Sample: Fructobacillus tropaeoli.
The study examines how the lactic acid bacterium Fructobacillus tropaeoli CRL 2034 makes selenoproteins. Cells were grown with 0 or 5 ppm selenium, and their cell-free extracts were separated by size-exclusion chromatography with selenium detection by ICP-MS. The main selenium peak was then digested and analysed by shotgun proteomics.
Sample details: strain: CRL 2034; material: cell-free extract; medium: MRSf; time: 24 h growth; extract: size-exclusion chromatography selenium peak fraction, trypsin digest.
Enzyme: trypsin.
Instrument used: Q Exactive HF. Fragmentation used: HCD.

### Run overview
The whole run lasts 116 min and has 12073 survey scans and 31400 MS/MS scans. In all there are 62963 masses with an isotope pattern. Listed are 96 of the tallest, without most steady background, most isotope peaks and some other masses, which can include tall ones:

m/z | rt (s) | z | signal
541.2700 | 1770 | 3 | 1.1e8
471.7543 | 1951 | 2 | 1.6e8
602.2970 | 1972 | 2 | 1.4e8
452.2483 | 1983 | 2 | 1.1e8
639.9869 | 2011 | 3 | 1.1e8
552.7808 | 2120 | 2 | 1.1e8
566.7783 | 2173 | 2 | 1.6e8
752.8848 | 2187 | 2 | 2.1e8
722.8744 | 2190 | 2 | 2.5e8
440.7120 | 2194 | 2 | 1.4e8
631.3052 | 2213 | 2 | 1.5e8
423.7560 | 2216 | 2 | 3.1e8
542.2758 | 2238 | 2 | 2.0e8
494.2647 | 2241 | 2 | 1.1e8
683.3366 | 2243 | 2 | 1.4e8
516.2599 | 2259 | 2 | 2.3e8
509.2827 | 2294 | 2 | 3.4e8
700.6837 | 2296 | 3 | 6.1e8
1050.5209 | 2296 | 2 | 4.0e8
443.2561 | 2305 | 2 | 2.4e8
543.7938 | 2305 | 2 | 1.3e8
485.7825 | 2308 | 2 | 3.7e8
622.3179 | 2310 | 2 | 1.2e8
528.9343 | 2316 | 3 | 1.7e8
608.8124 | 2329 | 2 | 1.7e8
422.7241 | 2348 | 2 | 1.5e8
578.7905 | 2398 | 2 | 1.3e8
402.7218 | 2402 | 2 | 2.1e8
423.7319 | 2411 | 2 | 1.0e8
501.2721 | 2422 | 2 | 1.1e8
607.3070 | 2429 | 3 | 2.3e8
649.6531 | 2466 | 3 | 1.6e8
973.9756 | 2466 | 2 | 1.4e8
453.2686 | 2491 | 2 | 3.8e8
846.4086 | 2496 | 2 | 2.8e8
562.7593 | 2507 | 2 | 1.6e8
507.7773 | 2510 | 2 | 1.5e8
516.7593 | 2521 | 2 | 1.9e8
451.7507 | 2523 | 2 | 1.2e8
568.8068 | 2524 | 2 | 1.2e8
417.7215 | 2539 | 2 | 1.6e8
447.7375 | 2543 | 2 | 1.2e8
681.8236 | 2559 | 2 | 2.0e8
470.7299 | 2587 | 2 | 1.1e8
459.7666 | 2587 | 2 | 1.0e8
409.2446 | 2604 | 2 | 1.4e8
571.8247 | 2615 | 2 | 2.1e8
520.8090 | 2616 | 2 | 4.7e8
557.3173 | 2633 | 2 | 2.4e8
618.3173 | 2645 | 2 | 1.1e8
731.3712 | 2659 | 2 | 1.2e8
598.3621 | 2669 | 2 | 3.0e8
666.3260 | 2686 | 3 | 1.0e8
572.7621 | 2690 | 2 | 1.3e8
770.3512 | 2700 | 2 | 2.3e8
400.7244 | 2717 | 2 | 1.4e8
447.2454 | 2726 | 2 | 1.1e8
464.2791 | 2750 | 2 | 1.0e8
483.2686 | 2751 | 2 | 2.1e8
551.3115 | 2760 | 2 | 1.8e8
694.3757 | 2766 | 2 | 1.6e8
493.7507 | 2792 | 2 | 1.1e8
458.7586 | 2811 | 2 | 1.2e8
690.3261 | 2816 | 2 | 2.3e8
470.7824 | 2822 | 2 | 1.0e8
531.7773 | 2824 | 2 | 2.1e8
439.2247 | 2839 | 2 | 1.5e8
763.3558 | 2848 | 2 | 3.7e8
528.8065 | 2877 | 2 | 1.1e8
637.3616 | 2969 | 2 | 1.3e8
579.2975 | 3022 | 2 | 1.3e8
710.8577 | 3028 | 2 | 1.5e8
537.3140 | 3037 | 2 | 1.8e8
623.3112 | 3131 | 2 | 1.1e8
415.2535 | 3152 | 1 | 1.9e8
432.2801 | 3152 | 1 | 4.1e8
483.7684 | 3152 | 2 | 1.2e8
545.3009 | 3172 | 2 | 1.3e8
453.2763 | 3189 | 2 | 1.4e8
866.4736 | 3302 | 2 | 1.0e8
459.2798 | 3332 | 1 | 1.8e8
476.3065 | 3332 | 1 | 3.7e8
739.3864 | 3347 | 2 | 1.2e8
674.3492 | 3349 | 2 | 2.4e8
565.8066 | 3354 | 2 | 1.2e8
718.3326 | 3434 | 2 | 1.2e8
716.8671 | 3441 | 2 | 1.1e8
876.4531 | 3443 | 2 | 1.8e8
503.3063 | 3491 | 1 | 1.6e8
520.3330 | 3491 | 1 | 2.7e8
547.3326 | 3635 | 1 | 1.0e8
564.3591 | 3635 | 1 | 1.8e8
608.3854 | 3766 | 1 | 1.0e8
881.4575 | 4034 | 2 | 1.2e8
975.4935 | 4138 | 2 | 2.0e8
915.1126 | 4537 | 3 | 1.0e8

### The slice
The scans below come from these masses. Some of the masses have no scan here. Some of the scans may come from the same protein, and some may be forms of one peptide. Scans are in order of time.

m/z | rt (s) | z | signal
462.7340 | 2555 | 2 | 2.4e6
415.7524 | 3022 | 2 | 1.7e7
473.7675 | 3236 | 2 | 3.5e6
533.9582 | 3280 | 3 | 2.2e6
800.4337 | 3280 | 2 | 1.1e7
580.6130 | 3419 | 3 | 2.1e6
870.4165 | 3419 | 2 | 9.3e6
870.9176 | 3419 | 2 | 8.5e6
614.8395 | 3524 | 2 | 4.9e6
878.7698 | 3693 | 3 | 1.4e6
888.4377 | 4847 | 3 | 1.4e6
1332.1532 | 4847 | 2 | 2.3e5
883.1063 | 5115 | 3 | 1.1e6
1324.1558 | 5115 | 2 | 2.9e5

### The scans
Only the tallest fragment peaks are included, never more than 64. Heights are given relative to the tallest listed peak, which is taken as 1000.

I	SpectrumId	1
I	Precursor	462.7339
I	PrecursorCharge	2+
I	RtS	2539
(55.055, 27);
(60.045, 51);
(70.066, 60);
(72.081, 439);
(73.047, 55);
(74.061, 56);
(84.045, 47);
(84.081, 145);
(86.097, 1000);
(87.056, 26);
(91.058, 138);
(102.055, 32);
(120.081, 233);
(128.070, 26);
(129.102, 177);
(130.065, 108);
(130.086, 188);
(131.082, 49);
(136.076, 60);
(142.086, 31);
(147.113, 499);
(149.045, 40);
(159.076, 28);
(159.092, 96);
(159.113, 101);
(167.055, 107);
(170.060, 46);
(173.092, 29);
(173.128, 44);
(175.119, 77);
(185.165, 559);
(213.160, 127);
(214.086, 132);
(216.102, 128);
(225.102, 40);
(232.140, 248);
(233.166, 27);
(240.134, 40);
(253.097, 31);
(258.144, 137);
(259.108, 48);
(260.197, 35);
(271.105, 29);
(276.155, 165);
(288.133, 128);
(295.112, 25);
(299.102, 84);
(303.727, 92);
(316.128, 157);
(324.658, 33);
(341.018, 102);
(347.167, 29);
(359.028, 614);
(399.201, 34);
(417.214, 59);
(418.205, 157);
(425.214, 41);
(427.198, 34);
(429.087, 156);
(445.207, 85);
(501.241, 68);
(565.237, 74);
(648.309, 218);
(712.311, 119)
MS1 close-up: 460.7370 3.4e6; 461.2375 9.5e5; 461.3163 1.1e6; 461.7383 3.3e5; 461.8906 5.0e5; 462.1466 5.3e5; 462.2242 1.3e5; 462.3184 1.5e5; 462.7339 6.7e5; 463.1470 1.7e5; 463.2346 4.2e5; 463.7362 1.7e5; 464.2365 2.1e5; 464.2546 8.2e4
Interpretation: VIFM[Oxidation]ADGR
Certainty: 99%
Not ruled out: -
From: ATPase component (GlnQ) (FTRO_0041770, A0A3F3HG97)
Identified fragments:
Imm-V: 72.08
Imm-L/I: 86.10
Imm-F: 120.08
y1+: 175.12
a2+: 185.17
b2+: 213.16
y2+: 232.14
y3+: 347.17
y4+: 418.21
y5-CH4SO+: 501.24
y5+: 565.24
y6-CH4SO+: 648.31
y6+: 712.31

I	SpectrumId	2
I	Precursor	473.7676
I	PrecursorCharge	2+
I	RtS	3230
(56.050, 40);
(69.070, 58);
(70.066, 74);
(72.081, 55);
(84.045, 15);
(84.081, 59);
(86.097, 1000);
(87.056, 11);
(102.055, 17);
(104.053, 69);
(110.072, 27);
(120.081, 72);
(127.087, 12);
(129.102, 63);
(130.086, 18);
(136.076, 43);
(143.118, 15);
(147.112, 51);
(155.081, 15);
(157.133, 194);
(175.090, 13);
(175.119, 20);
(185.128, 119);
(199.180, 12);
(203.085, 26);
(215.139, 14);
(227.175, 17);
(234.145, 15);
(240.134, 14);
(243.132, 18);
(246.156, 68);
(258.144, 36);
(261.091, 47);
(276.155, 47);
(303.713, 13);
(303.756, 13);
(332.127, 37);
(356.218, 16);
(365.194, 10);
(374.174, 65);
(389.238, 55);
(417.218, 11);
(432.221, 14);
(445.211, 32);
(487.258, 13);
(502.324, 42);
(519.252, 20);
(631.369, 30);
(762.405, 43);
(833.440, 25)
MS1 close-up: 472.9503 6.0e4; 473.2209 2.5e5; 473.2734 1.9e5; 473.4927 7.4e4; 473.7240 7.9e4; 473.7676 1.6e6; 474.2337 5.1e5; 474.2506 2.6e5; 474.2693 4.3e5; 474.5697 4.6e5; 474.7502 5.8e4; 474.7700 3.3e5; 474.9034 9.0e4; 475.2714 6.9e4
Interpretation: IAMELLEK
Certainty: 99%
Not ruled out: -
From: ATPase component (GlnQ) (FTRO_0041770, A0A3F3HG97)
Identified fragments:
Imm-E-H2O: 84.05
Imm-K-NH3: 84.08
Imm-L/I: 86.10
Imm-E: 102.06
Imm-M: 104.05
y1-H2O+: 129.10
y1-NH3+: 130.09
y1+: 147.11
a2+: 157.13
internal-AM-CO: 175.09
b2+: 185.13
internal-LL-CO: 199.18
internal-AM: 203.09
internal-EL-CO: 215.14
internal-LL: 227.18
internal-EL: 243.13
y2-H2O+: 258.14
internal-ME: 261.09
y2+: 276.16
internal-AME: 332.13
internal-ELL: 356.22
internal-MEL: 374.17
y3+: 389.24
a4+: 417.22
b4+: 445.21
internal-MELL: 487.26
y4+: 502.32
y5+: 631.37
y6+: 762.41
y7+: 833.44

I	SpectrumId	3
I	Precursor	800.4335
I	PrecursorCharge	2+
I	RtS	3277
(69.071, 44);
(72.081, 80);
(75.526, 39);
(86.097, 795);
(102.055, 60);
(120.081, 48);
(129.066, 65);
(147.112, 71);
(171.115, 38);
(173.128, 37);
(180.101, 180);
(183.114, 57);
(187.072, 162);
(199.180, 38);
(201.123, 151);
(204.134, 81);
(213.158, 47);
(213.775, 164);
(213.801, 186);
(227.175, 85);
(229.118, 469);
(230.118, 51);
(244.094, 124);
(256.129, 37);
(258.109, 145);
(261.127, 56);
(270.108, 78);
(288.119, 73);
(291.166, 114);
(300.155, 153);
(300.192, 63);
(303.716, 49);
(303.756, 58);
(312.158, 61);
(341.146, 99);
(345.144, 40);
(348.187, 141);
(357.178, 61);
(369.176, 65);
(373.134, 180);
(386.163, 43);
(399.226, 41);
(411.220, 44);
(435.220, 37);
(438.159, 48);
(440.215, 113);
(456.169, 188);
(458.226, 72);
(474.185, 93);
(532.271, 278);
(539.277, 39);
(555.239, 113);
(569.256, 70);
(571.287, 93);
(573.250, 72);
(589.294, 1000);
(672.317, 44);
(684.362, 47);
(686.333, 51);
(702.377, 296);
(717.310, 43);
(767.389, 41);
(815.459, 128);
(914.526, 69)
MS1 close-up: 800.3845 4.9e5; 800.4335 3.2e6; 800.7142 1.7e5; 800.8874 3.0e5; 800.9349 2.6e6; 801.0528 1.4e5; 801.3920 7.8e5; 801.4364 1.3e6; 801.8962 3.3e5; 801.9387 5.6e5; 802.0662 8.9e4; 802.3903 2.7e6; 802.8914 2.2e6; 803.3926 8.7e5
Interpretation: IDAGETVVLIGPSGSGK
Certainty: 95%
Not ruled out: -
From: ATPase component (GlnQ) (FTRO_0041770, A0A3F3HG97)
Identified fragments:
Imm-V: 72.08
Imm-L/I: 86.10
Imm-E: 102.06
internal-AG: 129.07
y1+: 147.11
internal-DA: 187.07
internal-LI-CO: 199.18
a2+: 201.12
y2+: 204.13
internal-VL: 213.16
internal-LI: 227.18
b2+: 229.12
internal-DAG: 244.09
internal-AGE: 258.11
internal-GET-H2O: 270.11
internal-GET: 288.12
y3+: 291.17
b3+: 300.16
internal-TVV: 300.19
y4+: 348.19
b4+: 357.18
internal-DAGE: 373.13
internal-PSGSG: 386.16
y9-H2O++: 399.23
y5+: 435.22
y6+: 532.27
b6-H2O+: 569.26
y7-H2O+: 571.29
y7+: 589.29
y8-H2O+: 684.36
b7+: 686.33
y8+: 702.38
b8-H2O+: 767.39
y9+: 815.46
y10+: 914.53

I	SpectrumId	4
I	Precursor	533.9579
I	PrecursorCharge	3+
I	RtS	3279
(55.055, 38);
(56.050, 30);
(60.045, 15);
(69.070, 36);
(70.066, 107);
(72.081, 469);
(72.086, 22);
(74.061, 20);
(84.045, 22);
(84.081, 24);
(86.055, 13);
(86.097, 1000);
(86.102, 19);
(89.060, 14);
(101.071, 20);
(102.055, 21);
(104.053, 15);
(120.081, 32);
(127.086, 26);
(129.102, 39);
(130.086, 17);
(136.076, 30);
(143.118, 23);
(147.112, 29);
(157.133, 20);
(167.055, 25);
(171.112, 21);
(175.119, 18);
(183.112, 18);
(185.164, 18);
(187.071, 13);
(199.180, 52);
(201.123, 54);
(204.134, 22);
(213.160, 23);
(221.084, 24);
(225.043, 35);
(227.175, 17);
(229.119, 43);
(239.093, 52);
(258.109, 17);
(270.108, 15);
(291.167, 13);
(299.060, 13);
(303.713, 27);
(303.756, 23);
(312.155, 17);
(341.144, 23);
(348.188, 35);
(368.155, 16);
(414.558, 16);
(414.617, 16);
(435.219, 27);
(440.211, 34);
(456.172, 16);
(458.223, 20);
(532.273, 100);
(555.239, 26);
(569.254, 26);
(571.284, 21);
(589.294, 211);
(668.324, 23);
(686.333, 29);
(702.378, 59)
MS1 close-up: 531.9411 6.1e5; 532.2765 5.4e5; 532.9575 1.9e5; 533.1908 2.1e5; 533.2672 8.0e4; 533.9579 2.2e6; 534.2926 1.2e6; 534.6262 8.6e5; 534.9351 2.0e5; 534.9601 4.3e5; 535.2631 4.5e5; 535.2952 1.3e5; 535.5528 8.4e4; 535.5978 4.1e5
The same neutral mass as scan 3, at another charge and at about the same time. Recurring here: that scan's y1+, y2+, y3+, y4+, y5+, y6+, y7+ and y8+.
Interpretation: IDAGETVVLIGPSGSGK
Certainty: 99%
Not ruled out: -
From: ATPase component (GlnQ) (FTRO_0041770, A0A3F3HG97)
Identified fragments:
Imm-S: 60.05
Imm-P: 70.07
Imm-V: 72.08
y1++: 74.06
Imm-E-H2O: 84.05
Imm-K-NH3: 84.08
Imm-L/I: 86.10
Imm-E: 102.06
y1-H2O+: 129.10
y1-NH3+: 130.09
internal-IG-CO: 143.12
y1+: 147.11
internal-IG: 171.11
internal-VL-CO: 185.16
internal-DA: 187.07
internal-LI-CO: 199.18
a2+: 201.12
y2+: 204.13
internal-VL: 213.16
internal-LI: 227.18
b2+: 229.12
internal-AGE: 258.11
y3+: 291.17
y4+: 348.19
y5+: 435.22
y6+: 532.27
b6-H2O+: 569.25
y7-H2O+: 571.28
y7+: 589.29
b7-H2O+: 668.32
b7+: 686.33
y8+: 702.38

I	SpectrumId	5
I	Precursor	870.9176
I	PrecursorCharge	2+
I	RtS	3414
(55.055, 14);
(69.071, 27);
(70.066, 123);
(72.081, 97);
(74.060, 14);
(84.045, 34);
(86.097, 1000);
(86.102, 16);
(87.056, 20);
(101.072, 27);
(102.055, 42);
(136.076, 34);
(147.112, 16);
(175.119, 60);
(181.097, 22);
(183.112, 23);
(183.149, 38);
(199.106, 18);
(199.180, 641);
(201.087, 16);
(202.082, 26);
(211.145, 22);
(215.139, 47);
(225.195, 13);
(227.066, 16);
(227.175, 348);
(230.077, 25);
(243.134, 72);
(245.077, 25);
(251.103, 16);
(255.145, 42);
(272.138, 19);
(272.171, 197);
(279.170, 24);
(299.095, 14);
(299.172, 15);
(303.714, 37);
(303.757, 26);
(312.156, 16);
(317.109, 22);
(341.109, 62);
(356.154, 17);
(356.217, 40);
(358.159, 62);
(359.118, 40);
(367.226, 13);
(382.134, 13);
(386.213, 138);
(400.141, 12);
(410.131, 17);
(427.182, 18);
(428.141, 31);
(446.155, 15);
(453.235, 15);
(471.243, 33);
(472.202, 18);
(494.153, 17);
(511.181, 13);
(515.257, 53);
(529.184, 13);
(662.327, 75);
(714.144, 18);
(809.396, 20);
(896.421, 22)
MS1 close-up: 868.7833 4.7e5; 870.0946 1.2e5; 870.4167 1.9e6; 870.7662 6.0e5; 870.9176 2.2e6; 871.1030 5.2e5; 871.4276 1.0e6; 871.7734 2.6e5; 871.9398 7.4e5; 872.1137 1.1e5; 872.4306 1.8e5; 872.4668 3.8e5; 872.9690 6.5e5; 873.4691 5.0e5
Interpretation: ILEDNSTASFFENPR selected as M+1
Certainty: 99%
Not ruled out: -
From: ATPase component (GlnQ) (FTRO_0041770, A0A3F3HG97)
Identified fragments:
Imm-P: 70.07
Imm-T: 74.06
Imm-E-H2O: 84.05
Imm-L/I: 86.10
Imm-N: 87.06
Imm-E: 102.06
y1+: 175.12
a2+: 199.18
internal-NS: 202.08
internal-LE-CO: 215.14
internal-ED-H2O: 227.07
b2+: 227.18
internal-DN: 230.08
internal-LE: 243.13
internal-ED: 245.08
y2-NH3+: 255.15
y2+: 272.17
internal-DNS-H2O: 299.10
internal-DNS: 317.11
internal-EDN-H2O: 341.11
b3+: 356.22
internal-LED: 358.16
internal-EDN: 359.12
y3+: 386.21
internal-EDNS: 446.16
b4-H2O+: 453.24
b4+: 471.24
internal-LEDN: 472.20
y4+: 515.26
y5+: 662.33
y6+: 809.40
y7+: 896.42

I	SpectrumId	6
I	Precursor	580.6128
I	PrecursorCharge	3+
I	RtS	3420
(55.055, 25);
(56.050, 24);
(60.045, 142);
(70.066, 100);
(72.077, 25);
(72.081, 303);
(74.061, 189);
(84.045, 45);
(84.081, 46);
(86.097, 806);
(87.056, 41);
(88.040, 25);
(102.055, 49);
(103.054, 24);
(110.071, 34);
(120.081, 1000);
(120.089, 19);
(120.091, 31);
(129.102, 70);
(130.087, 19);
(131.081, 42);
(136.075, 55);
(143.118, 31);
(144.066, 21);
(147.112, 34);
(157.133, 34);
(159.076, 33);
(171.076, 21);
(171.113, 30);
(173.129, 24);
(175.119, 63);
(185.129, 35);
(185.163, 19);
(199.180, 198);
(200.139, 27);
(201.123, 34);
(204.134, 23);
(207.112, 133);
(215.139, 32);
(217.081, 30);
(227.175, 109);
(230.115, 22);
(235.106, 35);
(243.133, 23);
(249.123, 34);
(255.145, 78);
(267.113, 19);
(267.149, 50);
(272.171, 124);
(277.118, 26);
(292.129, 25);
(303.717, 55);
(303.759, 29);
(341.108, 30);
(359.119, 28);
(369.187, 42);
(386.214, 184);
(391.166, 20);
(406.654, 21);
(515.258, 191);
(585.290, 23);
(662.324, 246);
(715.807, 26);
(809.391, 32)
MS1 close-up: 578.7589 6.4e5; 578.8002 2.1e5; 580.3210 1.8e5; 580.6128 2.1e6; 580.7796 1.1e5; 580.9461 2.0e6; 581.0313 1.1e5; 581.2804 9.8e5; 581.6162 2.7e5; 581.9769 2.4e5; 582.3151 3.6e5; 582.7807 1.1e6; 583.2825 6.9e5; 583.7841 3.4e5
Interpretation: ILEDNSTASFFENPR
Certainty: 99%
Not ruled out: -
From: ATPase component (GlnQ) (FTRO_0041770, A0A3F3HG97)
Identified fragments:
Imm-S: 60.05
Imm-P: 70.07
Imm-T: 74.06
Imm-E-H2O: 84.05
Imm-L/I: 86.10
Imm-N: 87.06
Imm-D: 88.04
Imm-E: 102.06
Imm-F: 120.08
internal-AS-CO: 131.08
internal-AS: 159.08
y1+: 175.12
a2+: 199.18
internal-SF-CO: 207.11
internal-LE-CO: 215.14
b2+: 227.18
internal-SF: 235.11
internal-LE: 243.13
internal-FE-CO: 249.12
y2-NH3+: 255.15
y2+: 272.17
internal-FE: 277.12
internal-EDN-H2O: 341.11
internal-EDN: 359.12
y3-NH3+: 369.19
y3+: 386.21
y4+: 515.26
b5+: 585.29
y5+: 662.32
y6+: 809.39

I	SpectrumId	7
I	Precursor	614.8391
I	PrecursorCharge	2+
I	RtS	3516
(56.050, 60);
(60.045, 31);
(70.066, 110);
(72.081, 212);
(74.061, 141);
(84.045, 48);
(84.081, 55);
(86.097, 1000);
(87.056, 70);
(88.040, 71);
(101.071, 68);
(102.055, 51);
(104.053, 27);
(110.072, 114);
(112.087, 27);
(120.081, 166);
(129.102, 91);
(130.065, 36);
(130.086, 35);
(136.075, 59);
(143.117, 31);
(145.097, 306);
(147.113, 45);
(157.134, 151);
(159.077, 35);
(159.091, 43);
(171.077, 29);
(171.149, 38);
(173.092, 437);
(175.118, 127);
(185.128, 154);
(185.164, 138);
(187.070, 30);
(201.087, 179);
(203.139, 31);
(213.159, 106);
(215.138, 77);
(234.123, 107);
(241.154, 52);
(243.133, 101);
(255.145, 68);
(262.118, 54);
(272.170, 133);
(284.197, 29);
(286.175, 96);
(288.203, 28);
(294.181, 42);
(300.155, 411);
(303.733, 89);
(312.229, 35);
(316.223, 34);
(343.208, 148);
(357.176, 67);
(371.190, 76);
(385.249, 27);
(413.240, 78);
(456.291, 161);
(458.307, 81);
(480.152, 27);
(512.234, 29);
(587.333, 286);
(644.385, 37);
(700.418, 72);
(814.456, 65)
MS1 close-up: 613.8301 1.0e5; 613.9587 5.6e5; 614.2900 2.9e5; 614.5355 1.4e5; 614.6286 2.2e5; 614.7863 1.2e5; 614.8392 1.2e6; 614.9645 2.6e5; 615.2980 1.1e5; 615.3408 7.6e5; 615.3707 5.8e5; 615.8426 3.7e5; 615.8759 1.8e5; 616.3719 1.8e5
Interpretation: TALENIMLAPR
Certainty: 99%
Not ruled out: -
From: ATPase component (GlnQ) (FTRO_0041770, A0A3F3HG97)
Identified fragments:
Imm-P: 70.07
a1+: 74.06
Imm-E-H2O: 84.05
Imm-L/I: 86.10
Imm-N: 87.06
Imm-E: 102.06
Imm-M: 104.05
Imm-R-NH3: 112.09
a2+: 145.10
internal-AL-CO: 157.13
b2+: 173.09
y1+: 175.12
internal-AL: 185.13
internal-LE-CO: 215.14
internal-LE: 243.13
y2-NH3+: 255.15
y2+: 272.17
b3+: 286.18
y3+: 343.21
internal-LEN: 357.18
y4+: 456.29
b5-NH3+: 512.23
y5+: 587.33
y6+: 700.42
y7+: 814.46

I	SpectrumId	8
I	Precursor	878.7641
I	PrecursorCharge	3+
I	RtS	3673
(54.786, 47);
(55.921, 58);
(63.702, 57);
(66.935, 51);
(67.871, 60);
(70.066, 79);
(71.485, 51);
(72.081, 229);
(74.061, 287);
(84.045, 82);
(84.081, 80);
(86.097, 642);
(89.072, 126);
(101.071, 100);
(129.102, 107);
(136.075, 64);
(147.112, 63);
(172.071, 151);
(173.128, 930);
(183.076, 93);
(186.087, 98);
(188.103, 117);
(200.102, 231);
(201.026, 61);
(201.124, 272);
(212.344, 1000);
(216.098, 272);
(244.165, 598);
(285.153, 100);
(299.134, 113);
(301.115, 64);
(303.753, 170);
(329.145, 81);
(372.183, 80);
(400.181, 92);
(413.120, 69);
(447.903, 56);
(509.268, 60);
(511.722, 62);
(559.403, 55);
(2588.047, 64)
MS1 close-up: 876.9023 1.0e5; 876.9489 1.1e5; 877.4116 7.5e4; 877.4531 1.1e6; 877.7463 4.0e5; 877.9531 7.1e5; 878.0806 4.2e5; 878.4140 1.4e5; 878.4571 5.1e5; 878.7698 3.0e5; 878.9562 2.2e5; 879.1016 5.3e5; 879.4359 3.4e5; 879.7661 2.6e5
Interpretation: TVNGLEEIEDGQLIVDGQDLHDPK
Certainty: 60%
Not ruled out: -
From: ATPase component (GlnQ) (FTRO_0041770, A0A3F3HG97), if the peptide is right
Identified fragments:
Imm-P: 70.07
Imm-V: 72.08
y1++: 74.06
Imm-E-H2O: 84.05
Imm-K-NH3: 84.08
Imm-L/I: 86.10
Imm-Q: 101.07
y1-H2O+: 129.10
y1+: 147.11
internal-NG: 172.07
a2+: 173.13
internal-GQ: 186.09
b2+: 201.12
y2+: 244.17
internal-NGL: 285.15
internal-DGQ: 301.12
b4+: 372.18
internal-VDGQ: 400.18

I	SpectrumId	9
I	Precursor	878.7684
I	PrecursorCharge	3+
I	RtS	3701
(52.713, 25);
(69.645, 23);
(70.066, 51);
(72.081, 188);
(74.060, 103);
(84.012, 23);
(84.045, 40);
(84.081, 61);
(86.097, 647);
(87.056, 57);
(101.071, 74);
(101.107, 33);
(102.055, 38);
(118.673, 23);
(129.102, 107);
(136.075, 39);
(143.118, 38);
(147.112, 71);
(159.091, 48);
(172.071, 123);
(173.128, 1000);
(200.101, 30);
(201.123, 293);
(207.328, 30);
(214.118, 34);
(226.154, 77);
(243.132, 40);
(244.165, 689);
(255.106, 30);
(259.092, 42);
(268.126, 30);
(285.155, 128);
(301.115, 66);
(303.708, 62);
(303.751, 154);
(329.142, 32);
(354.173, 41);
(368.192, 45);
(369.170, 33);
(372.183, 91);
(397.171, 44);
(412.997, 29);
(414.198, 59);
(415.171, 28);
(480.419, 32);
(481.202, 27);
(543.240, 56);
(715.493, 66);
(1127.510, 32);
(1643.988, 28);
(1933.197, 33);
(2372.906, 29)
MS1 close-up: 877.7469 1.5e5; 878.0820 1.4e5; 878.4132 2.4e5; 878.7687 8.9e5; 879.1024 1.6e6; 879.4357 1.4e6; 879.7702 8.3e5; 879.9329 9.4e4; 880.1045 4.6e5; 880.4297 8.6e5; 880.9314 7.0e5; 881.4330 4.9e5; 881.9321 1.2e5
Interpretation: TVNGLEEIEDGQLIVDGQDLHDPK
Certainty: 60%
Not ruled out: -
From: ATPase component (GlnQ) (FTRO_0041770, A0A3F3HG97), if the peptide is right
Identified fragments:
Imm-P: 70.07
Imm-V: 72.08
y1++: 74.06
Imm-E-H2O: 84.05
Imm-K-NH3: 84.08
Imm-L/I: 86.10
Imm-N: 87.06
Imm-Q: 101.07
Imm-K: 101.11
Imm-E: 102.06
y1-H2O+: 129.10
y1+: 147.11
internal-NG: 172.07
a2+: 173.13
b2+: 201.12
internal-VN: 214.12
y2-H2O+: 226.15
internal-LE: 243.13
y2+: 244.17
internal-EE: 259.09
internal-NGL: 285.16
internal-DGQ: 301.12
b4-H2O+: 354.17
b4+: 372.18
internal-NGLE: 414.20
internal-DLHD: 481.20

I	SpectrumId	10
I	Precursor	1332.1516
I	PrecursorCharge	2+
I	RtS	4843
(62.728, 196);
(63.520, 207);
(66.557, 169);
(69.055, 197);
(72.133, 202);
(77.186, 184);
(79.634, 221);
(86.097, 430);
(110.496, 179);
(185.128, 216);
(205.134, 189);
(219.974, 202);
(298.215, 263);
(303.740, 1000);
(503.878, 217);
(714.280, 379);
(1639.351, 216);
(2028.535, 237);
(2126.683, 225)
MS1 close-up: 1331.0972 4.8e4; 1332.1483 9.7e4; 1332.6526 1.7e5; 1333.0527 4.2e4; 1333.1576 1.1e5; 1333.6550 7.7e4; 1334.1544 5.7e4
Interpretation: ALLFDEPTSALDPEM[Oxidation]IGDVLDVMR
Certainty: 35%
Not ruled out: ALLFDEPTSALDPEMIGDVLDVM[Oxidation]R 20%
Too few site-determining ions to place the modification firmly.
From: ATPase component (GlnQ) (FTRO_0041770, A0A3F3HG97), if the peptide is right
Identified fragments, taking the likeliest candidate:
Imm-L/I: 86.10
b2+: 185.13
b3+: 298.22

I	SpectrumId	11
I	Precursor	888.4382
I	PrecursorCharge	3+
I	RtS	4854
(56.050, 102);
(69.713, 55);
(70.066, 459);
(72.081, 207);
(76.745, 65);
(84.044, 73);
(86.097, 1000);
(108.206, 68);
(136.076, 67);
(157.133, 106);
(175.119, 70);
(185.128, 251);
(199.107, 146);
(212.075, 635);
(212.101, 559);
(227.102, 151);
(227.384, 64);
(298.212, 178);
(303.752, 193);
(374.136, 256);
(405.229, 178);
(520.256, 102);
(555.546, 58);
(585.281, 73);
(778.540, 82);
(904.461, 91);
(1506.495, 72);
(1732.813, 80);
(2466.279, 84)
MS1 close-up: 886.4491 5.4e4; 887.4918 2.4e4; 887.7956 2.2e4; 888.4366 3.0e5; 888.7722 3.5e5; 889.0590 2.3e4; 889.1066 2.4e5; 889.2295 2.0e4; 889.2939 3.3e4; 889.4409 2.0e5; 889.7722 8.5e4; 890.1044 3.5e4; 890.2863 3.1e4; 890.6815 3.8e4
Interpretation: ALLFDEPTSALDPEM[Oxidation]IGDVLDVMR
Certainty: 90%
Not ruled out: -
From: ATPase component (GlnQ) (FTRO_0041770, A0A3F3HG97)
Identified fragments:
Imm-P: 70.07
Imm-V: 72.08
Imm-E-H2O: 84.04
Imm-L/I: 86.10
a2+: 157.13
y1+: 175.12
b2+: 185.13
internal-PT: 199.11
internal-EP: 227.10
b3+: 298.21
internal-PEM[Oxidation]: 374.14
y3+: 405.23
y4+: 520.26
y8+: 904.46

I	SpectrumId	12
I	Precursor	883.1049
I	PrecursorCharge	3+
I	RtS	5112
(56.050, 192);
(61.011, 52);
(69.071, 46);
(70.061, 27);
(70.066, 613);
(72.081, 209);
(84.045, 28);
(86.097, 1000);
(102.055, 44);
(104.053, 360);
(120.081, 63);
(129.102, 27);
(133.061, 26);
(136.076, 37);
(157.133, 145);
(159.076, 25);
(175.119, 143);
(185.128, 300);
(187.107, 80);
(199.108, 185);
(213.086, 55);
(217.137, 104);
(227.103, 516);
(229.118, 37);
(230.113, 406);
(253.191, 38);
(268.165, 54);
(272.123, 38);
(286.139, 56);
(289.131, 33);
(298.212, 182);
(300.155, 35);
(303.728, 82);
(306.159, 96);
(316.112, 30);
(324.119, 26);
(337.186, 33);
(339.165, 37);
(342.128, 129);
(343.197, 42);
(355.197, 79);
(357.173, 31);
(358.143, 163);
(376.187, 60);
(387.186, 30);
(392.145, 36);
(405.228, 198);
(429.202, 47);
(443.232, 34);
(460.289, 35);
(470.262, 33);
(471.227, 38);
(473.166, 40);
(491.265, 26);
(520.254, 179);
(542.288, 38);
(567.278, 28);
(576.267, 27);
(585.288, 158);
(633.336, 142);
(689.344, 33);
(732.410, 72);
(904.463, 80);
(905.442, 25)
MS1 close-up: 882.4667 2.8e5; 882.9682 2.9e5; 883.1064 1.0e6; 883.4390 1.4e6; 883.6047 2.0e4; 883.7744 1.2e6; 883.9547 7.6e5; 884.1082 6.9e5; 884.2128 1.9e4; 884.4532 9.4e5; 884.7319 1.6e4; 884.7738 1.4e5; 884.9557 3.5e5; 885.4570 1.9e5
Against scan 11, the neutral mass is about 16.00 Da lighter. Shared peaks include scan 11's b2+, b3+, y1+, y3+, y4+ and y8+.
Interpretation: ALLFDEPTSALDPEMIGDVLDVMR
Certainty: 90%
Not ruled out: -
From: ATPase component (GlnQ) (FTRO_0041770, A0A3F3HG97)
Identified fragments:
Imm-P: 70.07
Imm-V: 72.08
Imm-E-H2O: 84.05
Imm-L/I: 86.10
Imm-E: 102.06
Imm-M: 104.05
Imm-F: 120.08
a2+: 157.13
internal-SA: 159.08
y1+: 175.12
b2+: 185.13
internal-PT: 199.11
internal-DP: 213.09
internal-EP: 227.10
internal-LD: 229.12
internal-GDV: 272.12
internal-PTS: 286.14
y2-NH3+: 289.13
b3+: 298.21
internal-ALD: 300.16
y2+: 306.16
internal-DEP-H2O: 324.12
internal-DEP: 342.13
internal-PEM: 358.14
internal-LFD: 376.19
internal-SALD: 387.19
internal-FDE: 392.15
y3+: 405.23
internal-PTSAL: 470.26
internal-PEMI: 471.23
internal-DPEM: 473.17
y4+: 520.25
internal-PTSALD: 585.29
y5+: 633.34
b6+: 689.34
y6+: 732.41
y8+: 904.46

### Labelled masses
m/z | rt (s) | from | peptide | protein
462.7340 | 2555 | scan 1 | VIFM[Oxidation]ADGR | ATPase component (GlnQ) (A0A3F3HG97)
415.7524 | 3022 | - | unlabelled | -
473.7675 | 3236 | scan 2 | IAMELLEK | ATPase component (GlnQ) (A0A3F3HG97)
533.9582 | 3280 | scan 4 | IDAGETVVLIGPSGSGK | ATPase component (GlnQ) (A0A3F3HG97)
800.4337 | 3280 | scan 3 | IDAGETVVLIGPSGSGK | ATPase component (GlnQ) (A0A3F3HG97)
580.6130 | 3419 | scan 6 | ILEDNSTASFFENPR | ATPase component (GlnQ) (A0A3F3HG97)
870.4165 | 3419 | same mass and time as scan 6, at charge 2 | ILEDNSTASFFENPR | ATPase component (GlnQ) (A0A3F3HG97)
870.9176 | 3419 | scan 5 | ILEDNSTASFFENPR selected as M+1 | ATPase component (GlnQ) (A0A3F3HG97)
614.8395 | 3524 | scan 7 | TALENIMLAPR | ATPase component (GlnQ) (A0A3F3HG97)
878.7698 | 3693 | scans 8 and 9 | TVNGLEEIEDGQLIVDGQDLHDPK (uncertain) | ATPase component (GlnQ) (A0A3F3HG97), if the peptide is right
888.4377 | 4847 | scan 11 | ALLFDEPTSALDPEM[Oxidation]IGDVLDVMR | ATPase component (GlnQ) (A0A3F3HG97)
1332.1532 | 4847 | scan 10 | ALLFDEPTSALDPEM[Oxidation]IGDVLDVMR (only a guess) | ATPase component (GlnQ) (A0A3F3HG97), if the peptide is right
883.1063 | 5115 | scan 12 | ALLFDEPTSALDPEMIGDVLDVMR | ATPase component (GlnQ) (A0A3F3HG97)
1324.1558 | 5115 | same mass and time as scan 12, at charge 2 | ALLFDEPTSALDPEMIGDVLDVMR | ATPase component (GlnQ) (A0A3F3HG97)

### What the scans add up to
- Scans 1, 2, 3, 4, 5, 6, 7, 11 and 12: 6 peptides of ATPase component (GlnQ) (FTRO_0041770, A0A3F3HG97). These scans cover residues 26-42, 95-105, 118-125, 159-182 and 209-231 of its 245 residues. Scans 8, 9 and 10 may belong here too.